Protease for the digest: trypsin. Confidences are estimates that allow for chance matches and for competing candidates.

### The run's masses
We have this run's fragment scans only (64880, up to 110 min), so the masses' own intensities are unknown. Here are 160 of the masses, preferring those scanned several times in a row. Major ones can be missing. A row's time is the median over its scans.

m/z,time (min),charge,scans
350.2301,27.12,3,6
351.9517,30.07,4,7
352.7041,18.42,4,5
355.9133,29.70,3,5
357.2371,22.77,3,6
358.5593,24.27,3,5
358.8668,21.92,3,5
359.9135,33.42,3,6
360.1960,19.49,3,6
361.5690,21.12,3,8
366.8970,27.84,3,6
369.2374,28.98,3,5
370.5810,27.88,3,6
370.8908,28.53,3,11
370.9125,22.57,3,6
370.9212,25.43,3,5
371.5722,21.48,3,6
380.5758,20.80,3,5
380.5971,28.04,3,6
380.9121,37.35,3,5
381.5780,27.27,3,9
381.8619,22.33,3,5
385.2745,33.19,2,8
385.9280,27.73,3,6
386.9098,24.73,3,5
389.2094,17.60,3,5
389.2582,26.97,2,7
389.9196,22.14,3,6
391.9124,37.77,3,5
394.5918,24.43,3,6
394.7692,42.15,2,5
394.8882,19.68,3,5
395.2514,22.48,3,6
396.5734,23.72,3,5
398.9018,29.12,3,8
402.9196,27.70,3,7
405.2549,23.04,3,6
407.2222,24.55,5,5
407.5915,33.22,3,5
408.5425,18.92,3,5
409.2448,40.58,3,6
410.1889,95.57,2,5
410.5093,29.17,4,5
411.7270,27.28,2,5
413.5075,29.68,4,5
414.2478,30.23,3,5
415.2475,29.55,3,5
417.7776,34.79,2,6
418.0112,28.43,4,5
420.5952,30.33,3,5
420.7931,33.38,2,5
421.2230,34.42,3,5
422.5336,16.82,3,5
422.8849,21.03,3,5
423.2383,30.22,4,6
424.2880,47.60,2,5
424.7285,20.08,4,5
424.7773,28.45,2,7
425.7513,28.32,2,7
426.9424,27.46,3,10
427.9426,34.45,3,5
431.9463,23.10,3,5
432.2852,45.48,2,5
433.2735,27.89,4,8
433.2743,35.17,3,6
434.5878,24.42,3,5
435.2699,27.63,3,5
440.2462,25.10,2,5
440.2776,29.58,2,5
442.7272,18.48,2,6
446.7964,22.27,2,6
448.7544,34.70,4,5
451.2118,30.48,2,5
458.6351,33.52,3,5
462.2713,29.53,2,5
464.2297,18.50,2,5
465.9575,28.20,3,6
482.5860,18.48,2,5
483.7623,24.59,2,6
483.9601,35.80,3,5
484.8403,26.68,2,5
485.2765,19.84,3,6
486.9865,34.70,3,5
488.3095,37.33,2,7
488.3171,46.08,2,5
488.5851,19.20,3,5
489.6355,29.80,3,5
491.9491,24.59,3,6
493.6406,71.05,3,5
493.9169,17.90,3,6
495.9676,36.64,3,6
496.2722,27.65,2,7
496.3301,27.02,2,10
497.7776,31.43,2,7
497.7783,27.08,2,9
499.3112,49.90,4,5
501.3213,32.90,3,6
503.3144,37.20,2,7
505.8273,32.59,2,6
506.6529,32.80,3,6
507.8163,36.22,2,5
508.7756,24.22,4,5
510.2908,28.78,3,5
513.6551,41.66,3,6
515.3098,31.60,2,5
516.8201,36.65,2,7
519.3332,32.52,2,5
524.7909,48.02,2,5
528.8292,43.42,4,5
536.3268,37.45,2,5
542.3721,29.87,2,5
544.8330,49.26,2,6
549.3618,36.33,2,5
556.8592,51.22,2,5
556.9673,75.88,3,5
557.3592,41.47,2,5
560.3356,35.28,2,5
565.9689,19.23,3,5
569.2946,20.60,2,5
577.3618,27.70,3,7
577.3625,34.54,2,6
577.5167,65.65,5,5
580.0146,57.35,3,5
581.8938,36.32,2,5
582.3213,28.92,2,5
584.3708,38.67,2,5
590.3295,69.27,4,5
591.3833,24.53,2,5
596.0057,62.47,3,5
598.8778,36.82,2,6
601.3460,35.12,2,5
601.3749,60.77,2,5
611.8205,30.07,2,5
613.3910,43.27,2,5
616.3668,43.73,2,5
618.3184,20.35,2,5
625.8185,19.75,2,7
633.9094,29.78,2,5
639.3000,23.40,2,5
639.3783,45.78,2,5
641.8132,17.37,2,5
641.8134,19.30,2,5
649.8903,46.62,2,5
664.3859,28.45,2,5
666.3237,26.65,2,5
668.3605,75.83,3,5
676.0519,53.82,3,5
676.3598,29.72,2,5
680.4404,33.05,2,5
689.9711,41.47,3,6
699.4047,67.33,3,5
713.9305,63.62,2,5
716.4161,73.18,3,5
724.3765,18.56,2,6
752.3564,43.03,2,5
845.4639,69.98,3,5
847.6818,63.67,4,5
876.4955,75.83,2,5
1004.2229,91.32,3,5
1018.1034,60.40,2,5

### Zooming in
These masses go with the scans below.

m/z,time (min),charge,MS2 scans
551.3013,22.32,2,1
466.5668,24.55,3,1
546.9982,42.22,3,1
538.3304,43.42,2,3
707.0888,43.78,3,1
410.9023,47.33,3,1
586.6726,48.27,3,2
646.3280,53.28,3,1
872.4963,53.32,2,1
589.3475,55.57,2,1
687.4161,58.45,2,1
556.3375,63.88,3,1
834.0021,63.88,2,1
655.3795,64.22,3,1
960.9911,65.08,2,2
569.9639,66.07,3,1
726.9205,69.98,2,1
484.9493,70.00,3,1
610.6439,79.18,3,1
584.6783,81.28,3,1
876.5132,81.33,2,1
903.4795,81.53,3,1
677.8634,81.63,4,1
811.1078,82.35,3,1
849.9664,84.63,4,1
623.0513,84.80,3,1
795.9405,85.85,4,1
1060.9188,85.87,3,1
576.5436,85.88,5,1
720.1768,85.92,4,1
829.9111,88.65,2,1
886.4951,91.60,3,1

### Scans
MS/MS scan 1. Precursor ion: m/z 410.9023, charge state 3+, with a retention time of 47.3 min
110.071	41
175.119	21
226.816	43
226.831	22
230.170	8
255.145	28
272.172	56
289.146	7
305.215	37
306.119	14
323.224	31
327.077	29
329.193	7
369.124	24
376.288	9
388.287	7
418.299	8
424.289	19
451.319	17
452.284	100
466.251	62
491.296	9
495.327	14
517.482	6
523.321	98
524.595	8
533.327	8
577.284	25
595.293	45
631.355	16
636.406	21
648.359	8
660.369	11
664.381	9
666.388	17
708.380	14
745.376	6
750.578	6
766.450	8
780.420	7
Peptide call: (+304.21)-FALEGHPR
Match probability: 0.99
Not ruled out: none close
Peaks accounted for: 452.284 -> b1, 523.321 -> b2, 466.251 -> y4, 272.172 -> y2, 595.293 -> y5, 110.071 -> immonium H, 305.215 -> whole tag, 255.145 -> y2-NH3, 577.284 -> y5-H2O, 636.406 -> b3, 175.119 -> y1, 424.289 -> a1, 708.380 -> y6, 495.327 -> a2, 289.146 -> y5-H2O++

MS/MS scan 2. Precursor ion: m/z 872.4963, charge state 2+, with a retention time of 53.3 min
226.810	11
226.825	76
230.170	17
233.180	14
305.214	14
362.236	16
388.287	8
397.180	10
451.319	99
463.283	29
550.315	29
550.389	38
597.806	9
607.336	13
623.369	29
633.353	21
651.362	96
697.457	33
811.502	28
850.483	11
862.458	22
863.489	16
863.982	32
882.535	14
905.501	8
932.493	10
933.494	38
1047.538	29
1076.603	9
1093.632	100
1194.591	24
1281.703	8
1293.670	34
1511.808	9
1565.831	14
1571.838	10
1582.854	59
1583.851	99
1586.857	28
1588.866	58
Peptide call: (+304.21)-GTSTPNANFVK(+304.21)
Match probability: 0.99
Not ruled out: none close
Peaks accounted for: 1093.632 -> y7, 451.319 -> y1, 651.362 -> b4, 933.494 -> b7, 550.389 -> y2, 1293.670 -> b10, 697.457 -> y3, 863.982 -> parent-NH3++, 623.369 -> a4, 550.315 -> b3, 463.283 -> b2, 1047.538 -> b8, 811.502 -> y4, 862.458 -> b6, 633.353 -> b4-H2O, 362.236 -> b1, 863.489 -> parent-H2O++, 305.214 -> whole tag, 882.535 -> y5, 397.180 -> int(PNAN), 1076.603 -> y7-NH3, 1281.703 -> y9, 905.501 -> a7

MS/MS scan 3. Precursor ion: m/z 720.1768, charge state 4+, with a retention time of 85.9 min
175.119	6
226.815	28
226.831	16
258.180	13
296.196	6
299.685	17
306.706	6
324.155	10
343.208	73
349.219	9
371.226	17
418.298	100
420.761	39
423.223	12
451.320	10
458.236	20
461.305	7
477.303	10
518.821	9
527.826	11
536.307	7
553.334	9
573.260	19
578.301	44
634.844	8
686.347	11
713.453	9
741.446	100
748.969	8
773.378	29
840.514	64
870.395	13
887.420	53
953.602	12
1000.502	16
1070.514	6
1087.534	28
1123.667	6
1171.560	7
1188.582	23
Peptide call: (+304.21)-GVHVVEDDLLAALDSGK(+304.21)VK(+304.21)
Match probability: 0.90
Not ruled out: none close
Peaks accounted for: 578.301 -> b8++, 299.685 -> b3++, 451.320 -> y1, 713.453 -> y8++, 349.219 -> b4++, 634.844 -> b9++, 748.969 -> y9++, 461.305 -> b2

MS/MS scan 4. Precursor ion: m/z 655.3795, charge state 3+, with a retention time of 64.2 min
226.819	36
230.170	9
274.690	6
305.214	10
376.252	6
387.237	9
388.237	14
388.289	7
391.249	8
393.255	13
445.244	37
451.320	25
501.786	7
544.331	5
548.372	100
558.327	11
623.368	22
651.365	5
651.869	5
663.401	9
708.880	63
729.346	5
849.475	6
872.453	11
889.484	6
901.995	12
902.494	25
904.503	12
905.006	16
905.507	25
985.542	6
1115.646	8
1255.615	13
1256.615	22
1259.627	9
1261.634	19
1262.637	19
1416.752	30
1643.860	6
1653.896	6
Peptide call: (+304.21)-ANRQDLLWDPK(+304.21)
Match probability: 0.99
Not ruled out: none close
Peaks accounted for: 548.372 -> y2, 708.880 -> b9++, 445.244 -> b5++, 1416.752 -> b9, 451.320 -> y1, 872.453 -> b5-NH3, 558.327 -> b7++, 305.214 -> whole tag, 663.401 -> y3, 1115.646 -> b7, 501.786 -> b6++, 274.690 -> y2++, 889.484 -> b5, 376.252 -> b1, 985.542 -> b6-NH3, 849.475 -> y4, 651.869 -> b8++ isotope, 651.365 -> b8++

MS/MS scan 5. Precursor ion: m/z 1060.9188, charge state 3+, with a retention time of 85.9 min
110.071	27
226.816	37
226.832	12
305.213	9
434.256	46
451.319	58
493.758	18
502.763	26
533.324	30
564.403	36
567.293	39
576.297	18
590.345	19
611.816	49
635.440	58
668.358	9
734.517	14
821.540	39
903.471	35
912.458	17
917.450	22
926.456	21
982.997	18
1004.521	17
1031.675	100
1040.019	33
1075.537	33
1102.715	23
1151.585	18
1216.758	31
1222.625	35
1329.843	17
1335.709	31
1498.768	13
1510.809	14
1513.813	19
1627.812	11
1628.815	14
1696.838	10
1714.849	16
Peptide call: (+304.21)-EVGPTDTFALYESHLNAPISVALK(+304.21)
Match probability: 0.99
Not ruled out: none close
Peaks accounted for: 1031.675 -> y7, 451.319 -> y1, 635.440 -> y3, 434.256 -> b1, 821.540 -> y5, 564.403 -> y2, 903.471 -> b6, 1222.625 -> b9, 1040.019 -> b16++, 1075.537 -> b17++, 1335.709 -> b10, 1216.758 -> y9, 533.324 -> b2, 110.071 -> immonium H, 1102.715 -> y8, 917.450 -> b14-H2O++, 926.456 -> b14++, 590.345 -> b3, 982.997 -> b15++, 1151.585 -> b8, 1004.521 -> b7, 1329.843 -> y10, 1714.849 -> b13, 1628.815 -> b12 isotope, 1498.768 -> b11, 1627.812 -> b12, 1696.838 -> b13-H2O, 305.213 -> whole tag

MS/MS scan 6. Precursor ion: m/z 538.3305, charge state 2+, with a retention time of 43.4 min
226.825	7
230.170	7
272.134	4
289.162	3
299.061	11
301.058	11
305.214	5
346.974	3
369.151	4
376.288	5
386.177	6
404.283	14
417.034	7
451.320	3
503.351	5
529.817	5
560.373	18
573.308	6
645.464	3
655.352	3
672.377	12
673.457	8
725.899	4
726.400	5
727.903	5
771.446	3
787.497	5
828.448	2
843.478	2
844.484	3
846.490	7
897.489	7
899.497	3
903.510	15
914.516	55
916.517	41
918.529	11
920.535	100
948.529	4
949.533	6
Peptide call: (+304.21)-VVGINNR
Match probability: 0.99
Not ruled out: none close
Peaks accounted for: 560.373 -> b3, 404.283 -> b1, 672.377 -> y6, 673.457 -> b4, 573.308 -> y5, 386.177 -> y3-NH3, 503.351 -> b2, 529.817 -> parent-NH3++, 305.214 -> whole tag, 376.288 -> a1, 787.497 -> b5, 272.134 -> y2-NH3, 645.464 -> a4, 655.352 -> y6-NH3, 289.162 -> y2

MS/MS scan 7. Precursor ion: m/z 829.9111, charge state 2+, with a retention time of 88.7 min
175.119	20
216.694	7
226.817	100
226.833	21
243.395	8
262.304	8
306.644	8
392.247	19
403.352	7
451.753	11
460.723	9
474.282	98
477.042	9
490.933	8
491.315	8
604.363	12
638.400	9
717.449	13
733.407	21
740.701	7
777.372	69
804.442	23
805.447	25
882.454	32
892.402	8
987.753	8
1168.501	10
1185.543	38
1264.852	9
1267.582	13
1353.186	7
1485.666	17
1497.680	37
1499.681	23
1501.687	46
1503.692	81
Peptide call: (+304.21)-SVFEDMGDWLR
Match probability: 0.99
Not ruled out: none close
Peaks accounted for: 474.282 -> y3, 777.372 -> y6, 1185.543 -> b8, 882.454 -> b5, 175.119 -> y1, 392.247 -> b1, 1267.582 -> y10, 1168.501 -> y9, 491.315 -> b2, 892.402 -> y7

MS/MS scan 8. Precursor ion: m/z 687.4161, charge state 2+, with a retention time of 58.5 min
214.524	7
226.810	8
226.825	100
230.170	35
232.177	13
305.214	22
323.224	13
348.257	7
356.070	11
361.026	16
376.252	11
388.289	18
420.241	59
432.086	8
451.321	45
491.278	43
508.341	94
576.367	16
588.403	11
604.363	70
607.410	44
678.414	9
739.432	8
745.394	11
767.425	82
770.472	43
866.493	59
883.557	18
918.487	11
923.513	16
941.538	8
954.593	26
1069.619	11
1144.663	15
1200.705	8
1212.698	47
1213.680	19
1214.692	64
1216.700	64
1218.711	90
Peptide call: (+304.21)-DALYVGK(+304.21)
Match probability: 0.99
Not ruled out: none close
Peaks accounted for: 508.341 -> y2, 767.425 -> b4, 604.363 -> b3, 420.241 -> b1, 866.493 -> b5, 451.321 -> y1, 607.410 -> y3, 491.278 -> b2, 770.472 -> y4, 954.593 -> y6, 305.214 -> whole tag, 883.557 -> y5, 923.513 -> b6, 576.367 -> a3, 678.414 -> parent-H2O++, 739.432 -> a4

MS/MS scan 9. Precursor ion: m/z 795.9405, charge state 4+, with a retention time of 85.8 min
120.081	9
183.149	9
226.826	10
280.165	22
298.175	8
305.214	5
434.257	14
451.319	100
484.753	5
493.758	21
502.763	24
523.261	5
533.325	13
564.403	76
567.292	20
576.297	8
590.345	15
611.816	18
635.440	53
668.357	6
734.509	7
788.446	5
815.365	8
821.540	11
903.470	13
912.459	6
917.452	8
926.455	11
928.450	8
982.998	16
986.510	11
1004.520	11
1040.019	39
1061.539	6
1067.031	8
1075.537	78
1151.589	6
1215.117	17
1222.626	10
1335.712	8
Same neutral mass as scan 5, at another charge and at about the same time. Recurring here: scan 5's b14++, b15++, b16++, b17++, y1, y2, y3 and y5.
Peptide call: (+304.21)-EVGPTDTFALYESHLNAPISVALK(+304.21)
Match probability: 0.99
Not ruled out: none close
Peaks accounted for: 451.319 -> y1, 1075.537 -> b17++, 564.403 -> y2, 635.440 -> y3, 1040.019 -> b16++, 280.165 -> int(PIS-H2O), 1215.117 -> b20-H2O++, 982.998 -> b15++, 590.345 -> b3, 434.257 -> b1, 533.325 -> b2, 903.470 -> b6, 821.540 -> y5, 1004.520 -> b7, 986.510 -> b7-H2O, 926.455 -> b14++, 1222.626 -> b9, 120.081 -> immonium F, 298.175 -> int(PIS), 1067.031 -> b17-NH3++, 917.452 -> b14-H2O++, 1335.712 -> b10, 734.509 -> y4, 1151.589 -> b8, 788.446 -> b5, 305.214 -> whole tag

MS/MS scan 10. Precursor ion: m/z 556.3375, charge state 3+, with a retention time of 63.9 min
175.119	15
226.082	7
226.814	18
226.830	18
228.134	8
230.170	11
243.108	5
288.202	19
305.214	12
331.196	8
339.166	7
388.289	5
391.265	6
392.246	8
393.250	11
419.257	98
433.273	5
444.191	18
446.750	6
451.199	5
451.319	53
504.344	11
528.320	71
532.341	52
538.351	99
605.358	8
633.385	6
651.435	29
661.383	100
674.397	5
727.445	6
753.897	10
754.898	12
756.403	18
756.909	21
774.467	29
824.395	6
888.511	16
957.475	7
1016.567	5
Peptide call: (+304.21)-NIELNQLSK(+304.21)
Match probability: 0.99
Not ruled out: none close
Peaks accounted for: 661.383 -> b3, 538.351 -> y2, 419.257 -> b1, 451.319 -> y1, 532.341 -> b2, 774.467 -> b4, 651.435 -> y3, 888.511 -> b5, 305.214 -> whole tag, 504.344 -> a2, 228.134 -> int(LN), 633.385 -> a3, 391.265 -> a1, 1016.567 -> b6, 243.108 -> int(NQ)

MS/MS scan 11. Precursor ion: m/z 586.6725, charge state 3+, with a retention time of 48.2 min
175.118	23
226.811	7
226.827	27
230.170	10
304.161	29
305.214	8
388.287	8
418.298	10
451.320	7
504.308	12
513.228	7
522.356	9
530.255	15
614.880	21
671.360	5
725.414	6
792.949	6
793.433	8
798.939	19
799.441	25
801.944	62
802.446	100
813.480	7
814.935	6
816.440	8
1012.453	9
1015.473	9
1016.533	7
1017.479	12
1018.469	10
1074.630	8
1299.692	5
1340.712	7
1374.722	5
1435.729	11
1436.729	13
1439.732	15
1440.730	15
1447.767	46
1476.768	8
Peptide call: (+304.21)-LSGYAK(+304.21)PEER
Match probability: 0.99
Not ruled out: none close
Peaks accounted for: 304.161 -> y2, 175.118 -> y1, 614.880 -> b6++, 530.255 -> y4, 418.298 -> b1, 305.214 -> whole tag, 513.228 -> y4-NH3, 1340.712 -> y9, 725.414 -> b4

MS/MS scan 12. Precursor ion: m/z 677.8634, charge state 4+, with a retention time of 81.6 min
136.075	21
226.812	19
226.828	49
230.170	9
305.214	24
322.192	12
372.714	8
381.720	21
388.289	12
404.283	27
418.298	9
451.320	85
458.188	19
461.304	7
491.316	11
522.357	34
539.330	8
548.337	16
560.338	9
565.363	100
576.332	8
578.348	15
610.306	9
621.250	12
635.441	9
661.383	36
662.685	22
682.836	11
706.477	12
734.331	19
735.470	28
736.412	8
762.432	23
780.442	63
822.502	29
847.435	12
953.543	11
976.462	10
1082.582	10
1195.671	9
Peptide call: (+304.21)-VSSTTPSSGEYLLEMSGINK(+304.21)
Match probability: 0.99
Not ruled out: none close
Peaks accounted for: 565.363 -> y2, 451.320 -> y1, 780.442 -> b5, 661.383 -> b4-H2O, 822.502 -> y5, 735.470 -> y4, 404.283 -> b1, 305.214 -> whole tag, 762.432 -> b5-H2O, 136.075 -> immonium Y, 458.188 -> int(PSSGE), 548.337 -> y2-NH3, 578.348 -> b3, 621.250 -> int(PSSGEY), 491.316 -> b2, 953.543 -> y6, 1082.582 -> y7, 1195.671 -> y8, 560.338 -> b3-H2O, 736.412 -> y10++

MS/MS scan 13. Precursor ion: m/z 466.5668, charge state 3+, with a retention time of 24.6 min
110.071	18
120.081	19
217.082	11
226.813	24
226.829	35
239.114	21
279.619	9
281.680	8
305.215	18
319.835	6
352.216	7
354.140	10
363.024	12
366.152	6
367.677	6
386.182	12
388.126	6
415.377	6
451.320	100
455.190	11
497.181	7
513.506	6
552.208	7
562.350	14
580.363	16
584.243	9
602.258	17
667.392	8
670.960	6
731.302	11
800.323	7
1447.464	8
Peptide call: FTHTDESEK(+304.21)
Match probability: 0.99
Not ruled out: none close
Peaks accounted for: 451.320 -> y1, 239.114 -> int(TH), 120.081 -> immonium F, 110.071 -> immonium H, 305.215 -> whole tag, 602.258 -> b5, 580.363 -> y2, 562.350 -> y2-H2O, 386.182 -> b3, 731.302 -> b6, 217.082 -> int(TD), 455.190 -> int(THTD), 354.140 -> int(HTD), 584.243 -> b5-H2O, 667.392 -> y3, 281.680 -> y2-H2O++, 800.323 -> b7-H2O, 366.152 -> b6++

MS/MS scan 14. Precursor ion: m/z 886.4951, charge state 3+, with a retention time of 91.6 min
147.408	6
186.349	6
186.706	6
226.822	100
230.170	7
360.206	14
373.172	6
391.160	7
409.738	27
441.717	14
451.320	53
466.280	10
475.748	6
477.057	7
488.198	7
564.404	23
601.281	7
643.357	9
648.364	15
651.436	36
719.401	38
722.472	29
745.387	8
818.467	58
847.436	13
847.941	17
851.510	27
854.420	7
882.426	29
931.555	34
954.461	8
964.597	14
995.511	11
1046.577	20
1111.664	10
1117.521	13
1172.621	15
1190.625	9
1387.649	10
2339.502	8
Peptide call: (+304.21)-NTQAVLDGSLDQFIEASLK(+304.21)
Match probability: 0.99
Not ruled out: none close
Peaks accounted for: 818.467 -> b5, 451.320 -> y1, 719.401 -> b4, 651.436 -> y3, 931.555 -> b6, 722.472 -> y4, 851.510 -> y5, 564.404 -> y2, 1046.577 -> b7, 648.364 -> b3, 1172.621 -> b9-H2O, 964.597 -> y6, 1111.664 -> y7, 1190.625 -> b9, 391.160 -> int(DQF), 373.172 -> int(LDGS)

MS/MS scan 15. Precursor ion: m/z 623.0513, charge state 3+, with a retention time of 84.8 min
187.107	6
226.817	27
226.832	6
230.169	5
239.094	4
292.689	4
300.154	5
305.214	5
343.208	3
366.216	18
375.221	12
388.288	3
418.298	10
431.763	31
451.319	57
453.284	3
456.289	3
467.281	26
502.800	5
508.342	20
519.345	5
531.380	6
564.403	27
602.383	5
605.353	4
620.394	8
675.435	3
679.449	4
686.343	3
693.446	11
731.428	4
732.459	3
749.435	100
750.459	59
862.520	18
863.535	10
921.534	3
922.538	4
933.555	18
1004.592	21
Peptide call: (+304.21)-LTTEIAAIGEIK(+304.21)
Match probability: 0.99
Not ruled out: none close
Peaks accounted for: 749.435 -> b4, 451.319 -> y1, 564.403 -> y2, 1004.592 -> b7, 933.555 -> b6, 862.520 -> b5, 693.446 -> y3, 418.298 -> b1, 620.394 -> b3, 602.383 -> b3-H2O, 300.154 -> int(IGE), 305.214 -> whole tag, 519.345 -> b2, 731.428 -> b4-H2O, 675.435 -> y3-H2O, 732.459 -> y4-H2O

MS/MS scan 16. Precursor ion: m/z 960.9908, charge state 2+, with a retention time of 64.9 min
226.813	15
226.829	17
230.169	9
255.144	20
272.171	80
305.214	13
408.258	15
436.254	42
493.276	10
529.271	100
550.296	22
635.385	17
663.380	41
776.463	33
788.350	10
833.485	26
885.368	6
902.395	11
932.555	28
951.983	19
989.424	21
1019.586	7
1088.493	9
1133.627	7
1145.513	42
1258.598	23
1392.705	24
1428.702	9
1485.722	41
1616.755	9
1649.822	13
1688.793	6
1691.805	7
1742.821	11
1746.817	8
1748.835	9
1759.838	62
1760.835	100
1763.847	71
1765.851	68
Peptide call: (+304.21)-MGGLLGVSNGSDQEPR
Match probability: 0.99
Not ruled out: none close
Peaks accounted for: 529.271 -> y4, 272.171 -> y2, 436.254 -> b1, 1145.513 -> y11, 663.380 -> b4, 1485.722 -> y15, 776.463 -> b5, 932.555 -> b7, 833.485 -> b6, 1392.705 -> b12, 1258.598 -> y12, 550.296 -> b3, 989.424 -> y9, 255.144 -> y2-NH3, 951.983 -> parent-H2O++, 635.385 -> a4, 408.258 -> a1, 305.214 -> whole tag, 902.395 -> y8, 788.350 -> y7, 493.276 -> b2, 1088.493 -> y10, 1428.702 -> y14, 1019.586 -> b8, 1133.627 -> b9, 885.368 -> y8-NH3

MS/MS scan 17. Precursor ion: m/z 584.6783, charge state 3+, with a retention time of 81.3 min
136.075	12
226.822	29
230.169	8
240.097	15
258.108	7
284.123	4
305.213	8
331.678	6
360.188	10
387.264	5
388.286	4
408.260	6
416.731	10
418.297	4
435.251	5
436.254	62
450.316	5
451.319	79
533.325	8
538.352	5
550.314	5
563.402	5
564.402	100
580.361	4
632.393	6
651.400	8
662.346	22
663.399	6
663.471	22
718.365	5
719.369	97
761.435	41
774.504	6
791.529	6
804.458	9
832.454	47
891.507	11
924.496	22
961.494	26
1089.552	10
Peptide call: (+304.21)-MPEGLEQVLK(+304.21)
Match probability: 0.99
Not ruled out: none close
Peaks accounted for: 564.402 -> y2, 719.369 -> b4, 451.319 -> y1, 436.254 -> b1, 832.454 -> b5, 961.494 -> b6, 663.471 -> y3, 662.346 -> b3, 240.097 -> int(EQ-H2O), 1089.552 -> b7, 804.458 -> a5, 305.213 -> whole tag, 258.108 -> int(EQ), 408.260 -> a1, 791.529 -> y4, 774.504 -> y4-NH3, 284.123 -> int(PEG)

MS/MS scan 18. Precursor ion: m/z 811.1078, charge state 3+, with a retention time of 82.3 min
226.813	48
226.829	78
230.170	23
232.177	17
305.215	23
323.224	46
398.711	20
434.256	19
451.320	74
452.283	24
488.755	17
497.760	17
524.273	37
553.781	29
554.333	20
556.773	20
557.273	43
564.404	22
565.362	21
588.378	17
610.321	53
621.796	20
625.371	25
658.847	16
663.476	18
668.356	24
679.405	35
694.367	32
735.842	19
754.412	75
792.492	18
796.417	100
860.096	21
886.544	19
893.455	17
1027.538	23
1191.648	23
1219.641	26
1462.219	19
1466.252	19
Peptide call: (+304.21)-ESFQPTAVGFAEALNNK(+304.21)
Match probability: 0.99
Not ruled out: none close
Peaks accounted for: 796.417 -> b4, 451.320 -> y1, 679.405 -> y3, 668.356 -> b3, 305.215 -> whole tag, 565.362 -> y2, 434.256 -> b1, 792.492 -> y4

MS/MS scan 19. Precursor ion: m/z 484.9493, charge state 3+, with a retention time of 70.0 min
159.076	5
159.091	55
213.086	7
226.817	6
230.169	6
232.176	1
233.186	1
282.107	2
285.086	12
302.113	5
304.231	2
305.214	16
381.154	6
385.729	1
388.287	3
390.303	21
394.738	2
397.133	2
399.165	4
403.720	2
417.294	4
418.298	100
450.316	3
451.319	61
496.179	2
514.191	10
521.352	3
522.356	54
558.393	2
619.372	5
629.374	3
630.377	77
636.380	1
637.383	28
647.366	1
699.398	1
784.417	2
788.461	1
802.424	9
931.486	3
Peptide call: (+304.21)-LPDWDAK(+304.21)
Match probability: 0.99
Not ruled out: none close
Peaks accounted for: 418.298 -> b1, 630.377 -> b3, 451.319 -> y1, 159.091 -> immonium W, 522.356 -> y2, 637.383 -> y3, 390.303 -> a1, 305.214 -> whole tag, 514.191 -> int(PDWD), 213.086 -> int(PD), 619.372 -> y3-H2O, 302.113 -> int(DW), 399.165 -> int(PDW), 931.486 -> b5, 403.720 -> y4-NH3++

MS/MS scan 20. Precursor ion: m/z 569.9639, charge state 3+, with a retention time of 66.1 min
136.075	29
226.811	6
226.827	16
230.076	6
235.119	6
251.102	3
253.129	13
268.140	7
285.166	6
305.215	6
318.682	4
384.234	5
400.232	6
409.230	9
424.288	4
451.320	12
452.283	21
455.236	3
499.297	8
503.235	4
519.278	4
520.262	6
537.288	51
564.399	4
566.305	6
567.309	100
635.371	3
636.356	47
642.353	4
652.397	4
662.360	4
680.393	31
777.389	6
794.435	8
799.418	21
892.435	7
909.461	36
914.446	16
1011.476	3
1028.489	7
Peptide call: (+304.21)-FDLNDYVQRPH
Match probability: 0.99
Not ruled out: none close
Peaks accounted for: 567.309 -> b2, 537.288 -> y4, 636.356 -> y5, 909.461 -> b5, 680.393 -> b3, 136.075 -> immonium Y, 799.418 -> y6, 452.283 -> b1, 914.446 -> y7, 253.129 -> y2, 409.230 -> y3, 794.435 -> b4, 1028.489 -> y8, 892.435 -> b5-NH3, 230.076 -> int(ND), 305.215 -> whole tag, 520.262 -> y4-NH3, 285.166 -> int(QR), 235.119 -> y2-H2O, 384.234 -> int(VQR), 424.288 -> a1, 652.397 -> a3, 519.278 -> y4-H2O, 318.682 -> y5++

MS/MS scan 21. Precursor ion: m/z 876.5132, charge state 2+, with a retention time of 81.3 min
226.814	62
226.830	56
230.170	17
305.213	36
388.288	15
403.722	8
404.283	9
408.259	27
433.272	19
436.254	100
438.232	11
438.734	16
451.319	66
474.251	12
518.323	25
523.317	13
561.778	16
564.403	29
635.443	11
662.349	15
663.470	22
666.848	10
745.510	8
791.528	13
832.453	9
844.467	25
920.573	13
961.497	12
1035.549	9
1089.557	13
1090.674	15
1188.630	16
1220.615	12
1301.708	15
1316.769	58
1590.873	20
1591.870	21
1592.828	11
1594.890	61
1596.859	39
Same neutral mass as scan 17, in a different charge state and at about the same time. The peaks in common include that scan's b3, b5, b6, b7, y1, y2, y3 and y4.
Peptide call: (+304.21)-MPEGLEQVLK(+304.21)
Match probability: 0.99
Not ruled out: none close
Peaks accounted for: 436.254 -> b1, 451.319 -> y1, 1316.769 -> y9, 305.213 -> whole tag, 564.403 -> y2, 408.259 -> a1, 663.470 -> y3, 1188.630 -> b8, 1301.708 -> b9, 1090.674 -> y7, 662.349 -> b3, 1089.557 -> b7, 920.573 -> y5, 791.528 -> y4, 961.497 -> b6, 832.453 -> b5

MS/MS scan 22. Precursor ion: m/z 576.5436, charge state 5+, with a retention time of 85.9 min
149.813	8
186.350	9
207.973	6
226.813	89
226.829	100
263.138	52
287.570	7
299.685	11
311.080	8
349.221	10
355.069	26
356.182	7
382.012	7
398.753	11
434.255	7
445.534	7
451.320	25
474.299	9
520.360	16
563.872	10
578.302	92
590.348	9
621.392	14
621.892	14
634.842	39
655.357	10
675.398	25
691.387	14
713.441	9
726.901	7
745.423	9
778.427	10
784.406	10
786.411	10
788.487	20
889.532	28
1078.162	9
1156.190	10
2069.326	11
Peptide call: (+304.21)-GVHVVEDDLLAALDSGK(+304.21)VK(+304.21) isolated at M+1
Match probability: 0.99
Not ruled out: none close
Peaks accounted for: 578.302 -> b8++, 634.842 -> b9++, 451.320 -> y1, 520.360 -> y4++, 621.892 -> y6++ isotope, 691.387 -> b10++, 621.392 -> y6++, 299.685 -> b3++, 398.753 -> b5++, 349.221 -> b4++, 563.872 -> y5++, 713.441 -> y8++, 726.901 -> b11++

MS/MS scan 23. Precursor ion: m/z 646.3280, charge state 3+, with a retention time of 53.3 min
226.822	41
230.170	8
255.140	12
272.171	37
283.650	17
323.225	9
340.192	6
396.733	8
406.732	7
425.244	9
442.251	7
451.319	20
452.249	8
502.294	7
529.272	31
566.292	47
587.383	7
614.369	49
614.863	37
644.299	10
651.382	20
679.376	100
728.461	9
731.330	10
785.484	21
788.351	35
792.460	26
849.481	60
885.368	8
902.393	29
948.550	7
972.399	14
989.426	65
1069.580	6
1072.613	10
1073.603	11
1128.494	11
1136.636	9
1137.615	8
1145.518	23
Against scan 16, the neutral mass is about 16.00 Da heavier. Shared peaks include scan 16's y2, y4, y7, y8, y9 and y11. Moved by the same mass: scan 16's b1 to 452.249, b3 to 566.292, b4 to 679.376, b5 to 792.460, b6 to 849.481.
Peptide call: (+304.21)-M(+15.99)GGLLGVSNGSDQEPR
Match probability: 0.99
Not ruled out: none close
Peaks accounted for: 679.376 -> b4, 989.426 -> y9, 849.481 -> b6, 566.292 -> b3, 272.171 -> y2, 788.351 -> y7, 529.272 -> y4, 902.393 -> y8, 792.460 -> b5, 1145.518 -> y11, 785.484 -> b6-CH4SO, 651.382 -> a4, 972.399 -> y9-NH3, 1128.494 -> y11-NH3, 644.299 -> y5, 731.330 -> y6, 728.461 -> b5-CH4SO, 452.249 -> b1, 885.368 -> y8-NH3, 502.294 -> b3-CH4SO, 948.550 -> b7

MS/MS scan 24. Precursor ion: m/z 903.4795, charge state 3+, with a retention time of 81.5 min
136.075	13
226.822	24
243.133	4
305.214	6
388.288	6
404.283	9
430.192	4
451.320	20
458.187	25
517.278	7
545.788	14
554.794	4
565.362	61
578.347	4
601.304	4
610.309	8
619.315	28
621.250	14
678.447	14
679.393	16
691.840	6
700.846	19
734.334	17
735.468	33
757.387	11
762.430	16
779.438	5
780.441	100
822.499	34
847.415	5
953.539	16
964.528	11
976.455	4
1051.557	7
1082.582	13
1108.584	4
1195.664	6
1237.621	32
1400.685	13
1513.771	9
The same neutral mass as scan 12, in a different charge state and at about the same time. The peaks in common include that scan's b5, y1, y2, y4, y5, y6, y7 and y8.
Peptide call: (+304.21)-VSSTTPSSGEYLLEMSGINK(+304.21)
Match probability: 0.99
Not ruled out: none close
Peaks accounted for: 780.441 -> b5, 565.362 -> y2, 822.499 -> y5, 735.468 -> y4, 1237.621 -> b10, 458.187 -> int(PSSGE), 451.320 -> y1, 953.539 -> y6, 679.393 -> b4, 762.430 -> b5-H2O, 621.250 -> int(PSSGEY), 678.447 -> y3, 1400.685 -> b11, 1082.582 -> y7, 136.075 -> immonium Y, 964.528 -> b7, 1513.771 -> b12, 404.283 -> b1, 1051.557 -> b8, 305.214 -> whole tag, 1195.664 -> y8, 243.133 -> int(LE), 1108.584 -> b9, 578.347 -> b3

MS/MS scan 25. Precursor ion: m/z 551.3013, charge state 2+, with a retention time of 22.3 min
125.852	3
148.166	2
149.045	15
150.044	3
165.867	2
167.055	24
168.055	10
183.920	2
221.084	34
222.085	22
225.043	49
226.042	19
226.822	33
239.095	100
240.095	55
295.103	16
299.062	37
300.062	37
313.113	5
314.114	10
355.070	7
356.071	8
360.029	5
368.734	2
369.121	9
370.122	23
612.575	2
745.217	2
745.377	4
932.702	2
Peptide call: unknown

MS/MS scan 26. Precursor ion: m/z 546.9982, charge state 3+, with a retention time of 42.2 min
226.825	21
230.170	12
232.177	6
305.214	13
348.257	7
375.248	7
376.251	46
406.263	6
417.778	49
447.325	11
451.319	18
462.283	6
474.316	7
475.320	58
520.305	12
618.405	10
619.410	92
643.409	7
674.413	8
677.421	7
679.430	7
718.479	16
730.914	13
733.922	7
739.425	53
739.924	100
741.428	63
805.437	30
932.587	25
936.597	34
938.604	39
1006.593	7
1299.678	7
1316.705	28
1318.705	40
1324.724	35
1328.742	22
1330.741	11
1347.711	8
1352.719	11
Peptide call: (+304.21)-TNLGDVQK(+304.21)R
Match probability: 0.90
Not ruled out: none close
Peaks accounted for: 417.778 -> y4++, 805.437 -> b5, 305.214 -> whole tag, 520.305 -> b2, 1006.593 -> y6, 406.263 -> b1

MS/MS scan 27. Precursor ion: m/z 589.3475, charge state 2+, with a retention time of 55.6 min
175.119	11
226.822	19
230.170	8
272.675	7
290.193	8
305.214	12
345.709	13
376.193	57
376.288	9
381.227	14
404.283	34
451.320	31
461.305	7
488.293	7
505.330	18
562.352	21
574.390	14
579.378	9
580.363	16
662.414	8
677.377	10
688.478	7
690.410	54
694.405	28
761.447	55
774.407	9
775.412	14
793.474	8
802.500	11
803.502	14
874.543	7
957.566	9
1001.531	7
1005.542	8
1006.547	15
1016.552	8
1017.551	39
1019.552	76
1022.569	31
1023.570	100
Peptide call: (+304.21)-VGLLDNSR
Match probability: 0.99
Not ruled out: none close
Peaks accounted for: 376.193 -> y3, 404.283 -> b1, 574.390 -> b3, 305.214 -> whole tag, 802.500 -> b5, 175.119 -> y1, 774.407 -> y7, 376.288 -> a1, 461.305 -> b2
Looks chimeric with: (+304.21)-VTGQALTVNEK(+304.21), charge 3, m/z 590.02; its peaks: 451.320 -> y1, 505.330 -> b2, 562.352 -> b3, 580.363 -> y2, 690.410 -> b4, 694.405 -> y3, 761.447 -> b5, 793.474 -> y4

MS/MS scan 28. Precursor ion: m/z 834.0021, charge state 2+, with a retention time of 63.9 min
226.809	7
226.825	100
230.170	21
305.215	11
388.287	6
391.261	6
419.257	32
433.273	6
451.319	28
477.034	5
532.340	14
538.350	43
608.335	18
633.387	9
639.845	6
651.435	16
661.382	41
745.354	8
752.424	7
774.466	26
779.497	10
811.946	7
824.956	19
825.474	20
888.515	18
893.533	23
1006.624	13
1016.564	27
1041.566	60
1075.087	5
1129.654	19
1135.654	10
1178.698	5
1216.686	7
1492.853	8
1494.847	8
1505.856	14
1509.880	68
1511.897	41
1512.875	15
Same neutral mass as scan 10, in a different charge state and at about the same time. The peaks in common include scan 10's b2, b3, b4, b5, b6, y1, y2 and y3.
Peptide call: (+304.21)-NIELNQLSK(+304.21)
Match probability: 0.99
Not ruled out: none close
Peaks accounted for: 538.350 -> y2, 661.382 -> b3, 419.257 -> b1, 451.319 -> y1, 1016.564 -> b6, 774.466 -> b4, 893.533 -> y5, 1129.654 -> b7, 888.515 -> b5, 651.435 -> y3, 532.340 -> b2, 1006.624 -> y6, 305.215 -> whole tag, 1135.654 -> y7, 779.497 -> y4, 633.387 -> a3, 1216.686 -> b8, 391.261 -> a1

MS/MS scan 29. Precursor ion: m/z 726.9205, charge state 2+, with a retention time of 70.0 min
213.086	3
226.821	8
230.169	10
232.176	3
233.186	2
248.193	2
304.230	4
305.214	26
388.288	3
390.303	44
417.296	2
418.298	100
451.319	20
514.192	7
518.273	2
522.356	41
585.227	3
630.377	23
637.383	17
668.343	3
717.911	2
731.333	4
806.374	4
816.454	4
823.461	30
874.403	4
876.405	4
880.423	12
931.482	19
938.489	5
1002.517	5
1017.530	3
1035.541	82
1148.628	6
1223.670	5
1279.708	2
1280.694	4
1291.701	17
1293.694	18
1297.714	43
Same neutral mass as scan 19, in a different charge state and at about the same time. Shared peaks include that scan's b1, b3, b5, y1, y2 and y3.
Peptide call: (+304.21)-LPDWDAK(+304.21)
Match probability: 0.99
Not ruled out: none close
Peaks accounted for: 418.298 -> b1, 1035.541 -> y6, 390.303 -> a1, 522.356 -> y2, 823.461 -> y4, 305.214 -> whole tag, 630.377 -> b3, 451.319 -> y1, 931.482 -> b5, 637.383 -> y3, 514.192 -> int(PDWD), 1002.517 -> b6, 938.489 -> y5, 816.454 -> b4, 1017.530 -> y6-H2O, 585.227 -> int(PDWDA), 213.086 -> int(PD), 717.911 -> parent-H2O++, 518.273 -> y6++

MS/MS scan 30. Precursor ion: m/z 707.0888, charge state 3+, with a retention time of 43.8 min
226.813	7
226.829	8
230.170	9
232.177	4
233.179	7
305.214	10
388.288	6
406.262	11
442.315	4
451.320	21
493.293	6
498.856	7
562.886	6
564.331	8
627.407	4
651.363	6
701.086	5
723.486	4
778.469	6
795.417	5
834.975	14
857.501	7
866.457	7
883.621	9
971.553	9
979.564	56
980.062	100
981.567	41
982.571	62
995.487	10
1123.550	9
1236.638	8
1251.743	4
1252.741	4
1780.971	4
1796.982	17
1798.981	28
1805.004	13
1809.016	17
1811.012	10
Peptide call: (+304.21)-TSASSGAEQIK(+304.21)K(+304.21)
Match probability: 0.99
Not ruled out: none close
Peaks accounted for: 451.320 -> y1, 834.975 -> b11++, 406.262 -> b1, 305.214 -> whole tag, 995.487 -> b8, 1123.550 -> b9, 883.621 -> y2, 564.331 -> b3, 1236.638 -> b10, 857.501 -> y11++, 866.457 -> b7, 498.856 -> y3++, 562.886 -> y4++, 651.363 -> b4, 778.469 -> y9++, 493.293 -> b2, 795.417 -> b6, 701.086 -> parent-H2O+++, 627.407 -> y5++, 442.315 -> y2++

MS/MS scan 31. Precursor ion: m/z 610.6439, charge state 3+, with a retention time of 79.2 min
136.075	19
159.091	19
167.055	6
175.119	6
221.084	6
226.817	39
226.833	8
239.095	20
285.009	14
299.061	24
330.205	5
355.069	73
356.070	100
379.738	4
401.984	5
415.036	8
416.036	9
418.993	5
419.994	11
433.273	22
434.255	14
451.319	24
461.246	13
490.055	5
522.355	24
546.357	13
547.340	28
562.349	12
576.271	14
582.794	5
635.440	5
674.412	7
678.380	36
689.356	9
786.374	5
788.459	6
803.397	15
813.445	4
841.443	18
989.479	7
Peptide call: (+304.21)-ELMYWNLDNTAR
Match probability: 0.99
Not ruled out: none close
Peaks accounted for: 678.380 -> b3, 547.340 -> b2, 159.091 -> immonium W, 136.075 -> immonium Y, 841.443 -> b4, 803.397 -> y7, 576.271 -> y5, 434.255 -> b1, 461.246 -> y4, 689.356 -> y6, 989.479 -> y8, 175.119 -> y1, 786.374 -> y7-NH3, 813.445 -> a4

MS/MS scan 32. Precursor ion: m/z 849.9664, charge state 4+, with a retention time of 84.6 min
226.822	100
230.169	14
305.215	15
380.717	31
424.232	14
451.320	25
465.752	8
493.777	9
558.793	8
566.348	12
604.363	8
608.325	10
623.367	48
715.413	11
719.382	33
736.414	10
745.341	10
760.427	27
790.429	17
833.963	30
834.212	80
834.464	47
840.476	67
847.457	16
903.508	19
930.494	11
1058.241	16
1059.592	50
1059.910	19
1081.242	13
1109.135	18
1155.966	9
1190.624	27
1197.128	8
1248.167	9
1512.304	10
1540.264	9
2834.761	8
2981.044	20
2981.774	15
Peptide call: (+304.21)-GIEDALTADGK(+304.21)PLLDVWM(+15.99)SHGDK(+304.21)
Match probability: 0.99
Not ruled out: none close
Peaks accounted for: 834.212 -> parent-CH4SO++++ isotope, 840.476 -> b11++, 1059.592 -> b15++, 623.367 -> y3, 834.464 -> parent-CH4SO++++ 2nd isotope, 719.382 -> b4, 380.717 -> y4++, 833.963 -> parent-CH4SO++++, 1190.624 -> b9, 760.427 -> y4, 451.320 -> y1, 903.508 -> b6, 1109.135 -> b16++, 790.429 -> b5, 847.457 -> y5, 305.215 -> whole tag, 424.232 -> y5++, 566.348 -> y2, 930.494 -> y6-CH4SO, 736.414 -> y14+++, 1197.128 -> y16++, 604.363 -> b3

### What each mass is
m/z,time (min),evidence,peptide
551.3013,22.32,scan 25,not assigned
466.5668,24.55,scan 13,FTHTDESEK(+304.21)
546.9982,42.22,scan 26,(+304.21)-TNLGDVQK(+304.21)R
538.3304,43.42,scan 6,(+304.21)-VVGINNR
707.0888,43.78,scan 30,(+304.21)-TSASSGAEQIK(+304.21)K(+304.21)
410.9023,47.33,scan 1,(+304.21)-FALEGHPR
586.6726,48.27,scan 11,(+304.21)-LSGYAK(+304.21)PEER
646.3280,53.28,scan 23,(+304.21)-M(+15.99)GGLLGVSNGSDQEPR
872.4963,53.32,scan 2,(+304.21)-GTSTPNANFVK(+304.21)
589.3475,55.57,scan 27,(+304.21)-VGLLDNSR
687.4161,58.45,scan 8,(+304.21)-DALYVGK(+304.21)
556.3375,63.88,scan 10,(+304.21)-NIELNQLSK(+304.21)
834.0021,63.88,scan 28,(+304.21)-NIELNQLSK(+304.21)
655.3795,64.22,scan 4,(+304.21)-ANRQDLLWDPK(+304.21)
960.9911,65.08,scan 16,(+304.21)-MGGLLGVSNGSDQEPR
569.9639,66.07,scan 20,(+304.21)-FDLNDYVQRPH
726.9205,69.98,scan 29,(+304.21)-LPDWDAK(+304.21)
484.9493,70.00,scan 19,(+304.21)-LPDWDAK(+304.21)
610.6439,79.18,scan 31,(+304.21)-ELMYWNLDNTAR
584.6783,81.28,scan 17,(+304.21)-MPEGLEQVLK(+304.21)
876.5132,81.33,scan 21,(+304.21)-MPEGLEQVLK(+304.21)
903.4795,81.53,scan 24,(+304.21)-VSSTTPSSGEYLLEMSGINK(+304.21)
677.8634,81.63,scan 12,(+304.21)-VSSTTPSSGEYLLEMSGINK(+304.21)
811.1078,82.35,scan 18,(+304.21)-ESFQPTAVGFAEALNNK(+304.21)
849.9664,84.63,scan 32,(+304.21)-GIEDALTADGK(+304.21)PLLDVWM(+15.99)SHGDK(+304.21)
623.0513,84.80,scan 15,(+304.21)-LTTEIAAIGEIK(+304.21)
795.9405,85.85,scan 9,(+304.21)-EVGPTDTFALYESHLNAPISVALK(+304.21)
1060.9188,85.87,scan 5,(+304.21)-EVGPTDTFALYESHLNAPISVALK(+304.21)
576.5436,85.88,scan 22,(+304.21)-GVHVVEDDLLAALDSGK(+304.21)VK(+304.21) isolated at M+1
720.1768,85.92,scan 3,(+304.21)-GVHVVEDDLLAALDSGK(+304.21)VK(+304.21)
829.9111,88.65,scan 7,(+304.21)-SVFEDMGDWLR
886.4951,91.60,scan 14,(+304.21)-NTQAVLDGSLDQFIEASLK(+304.21)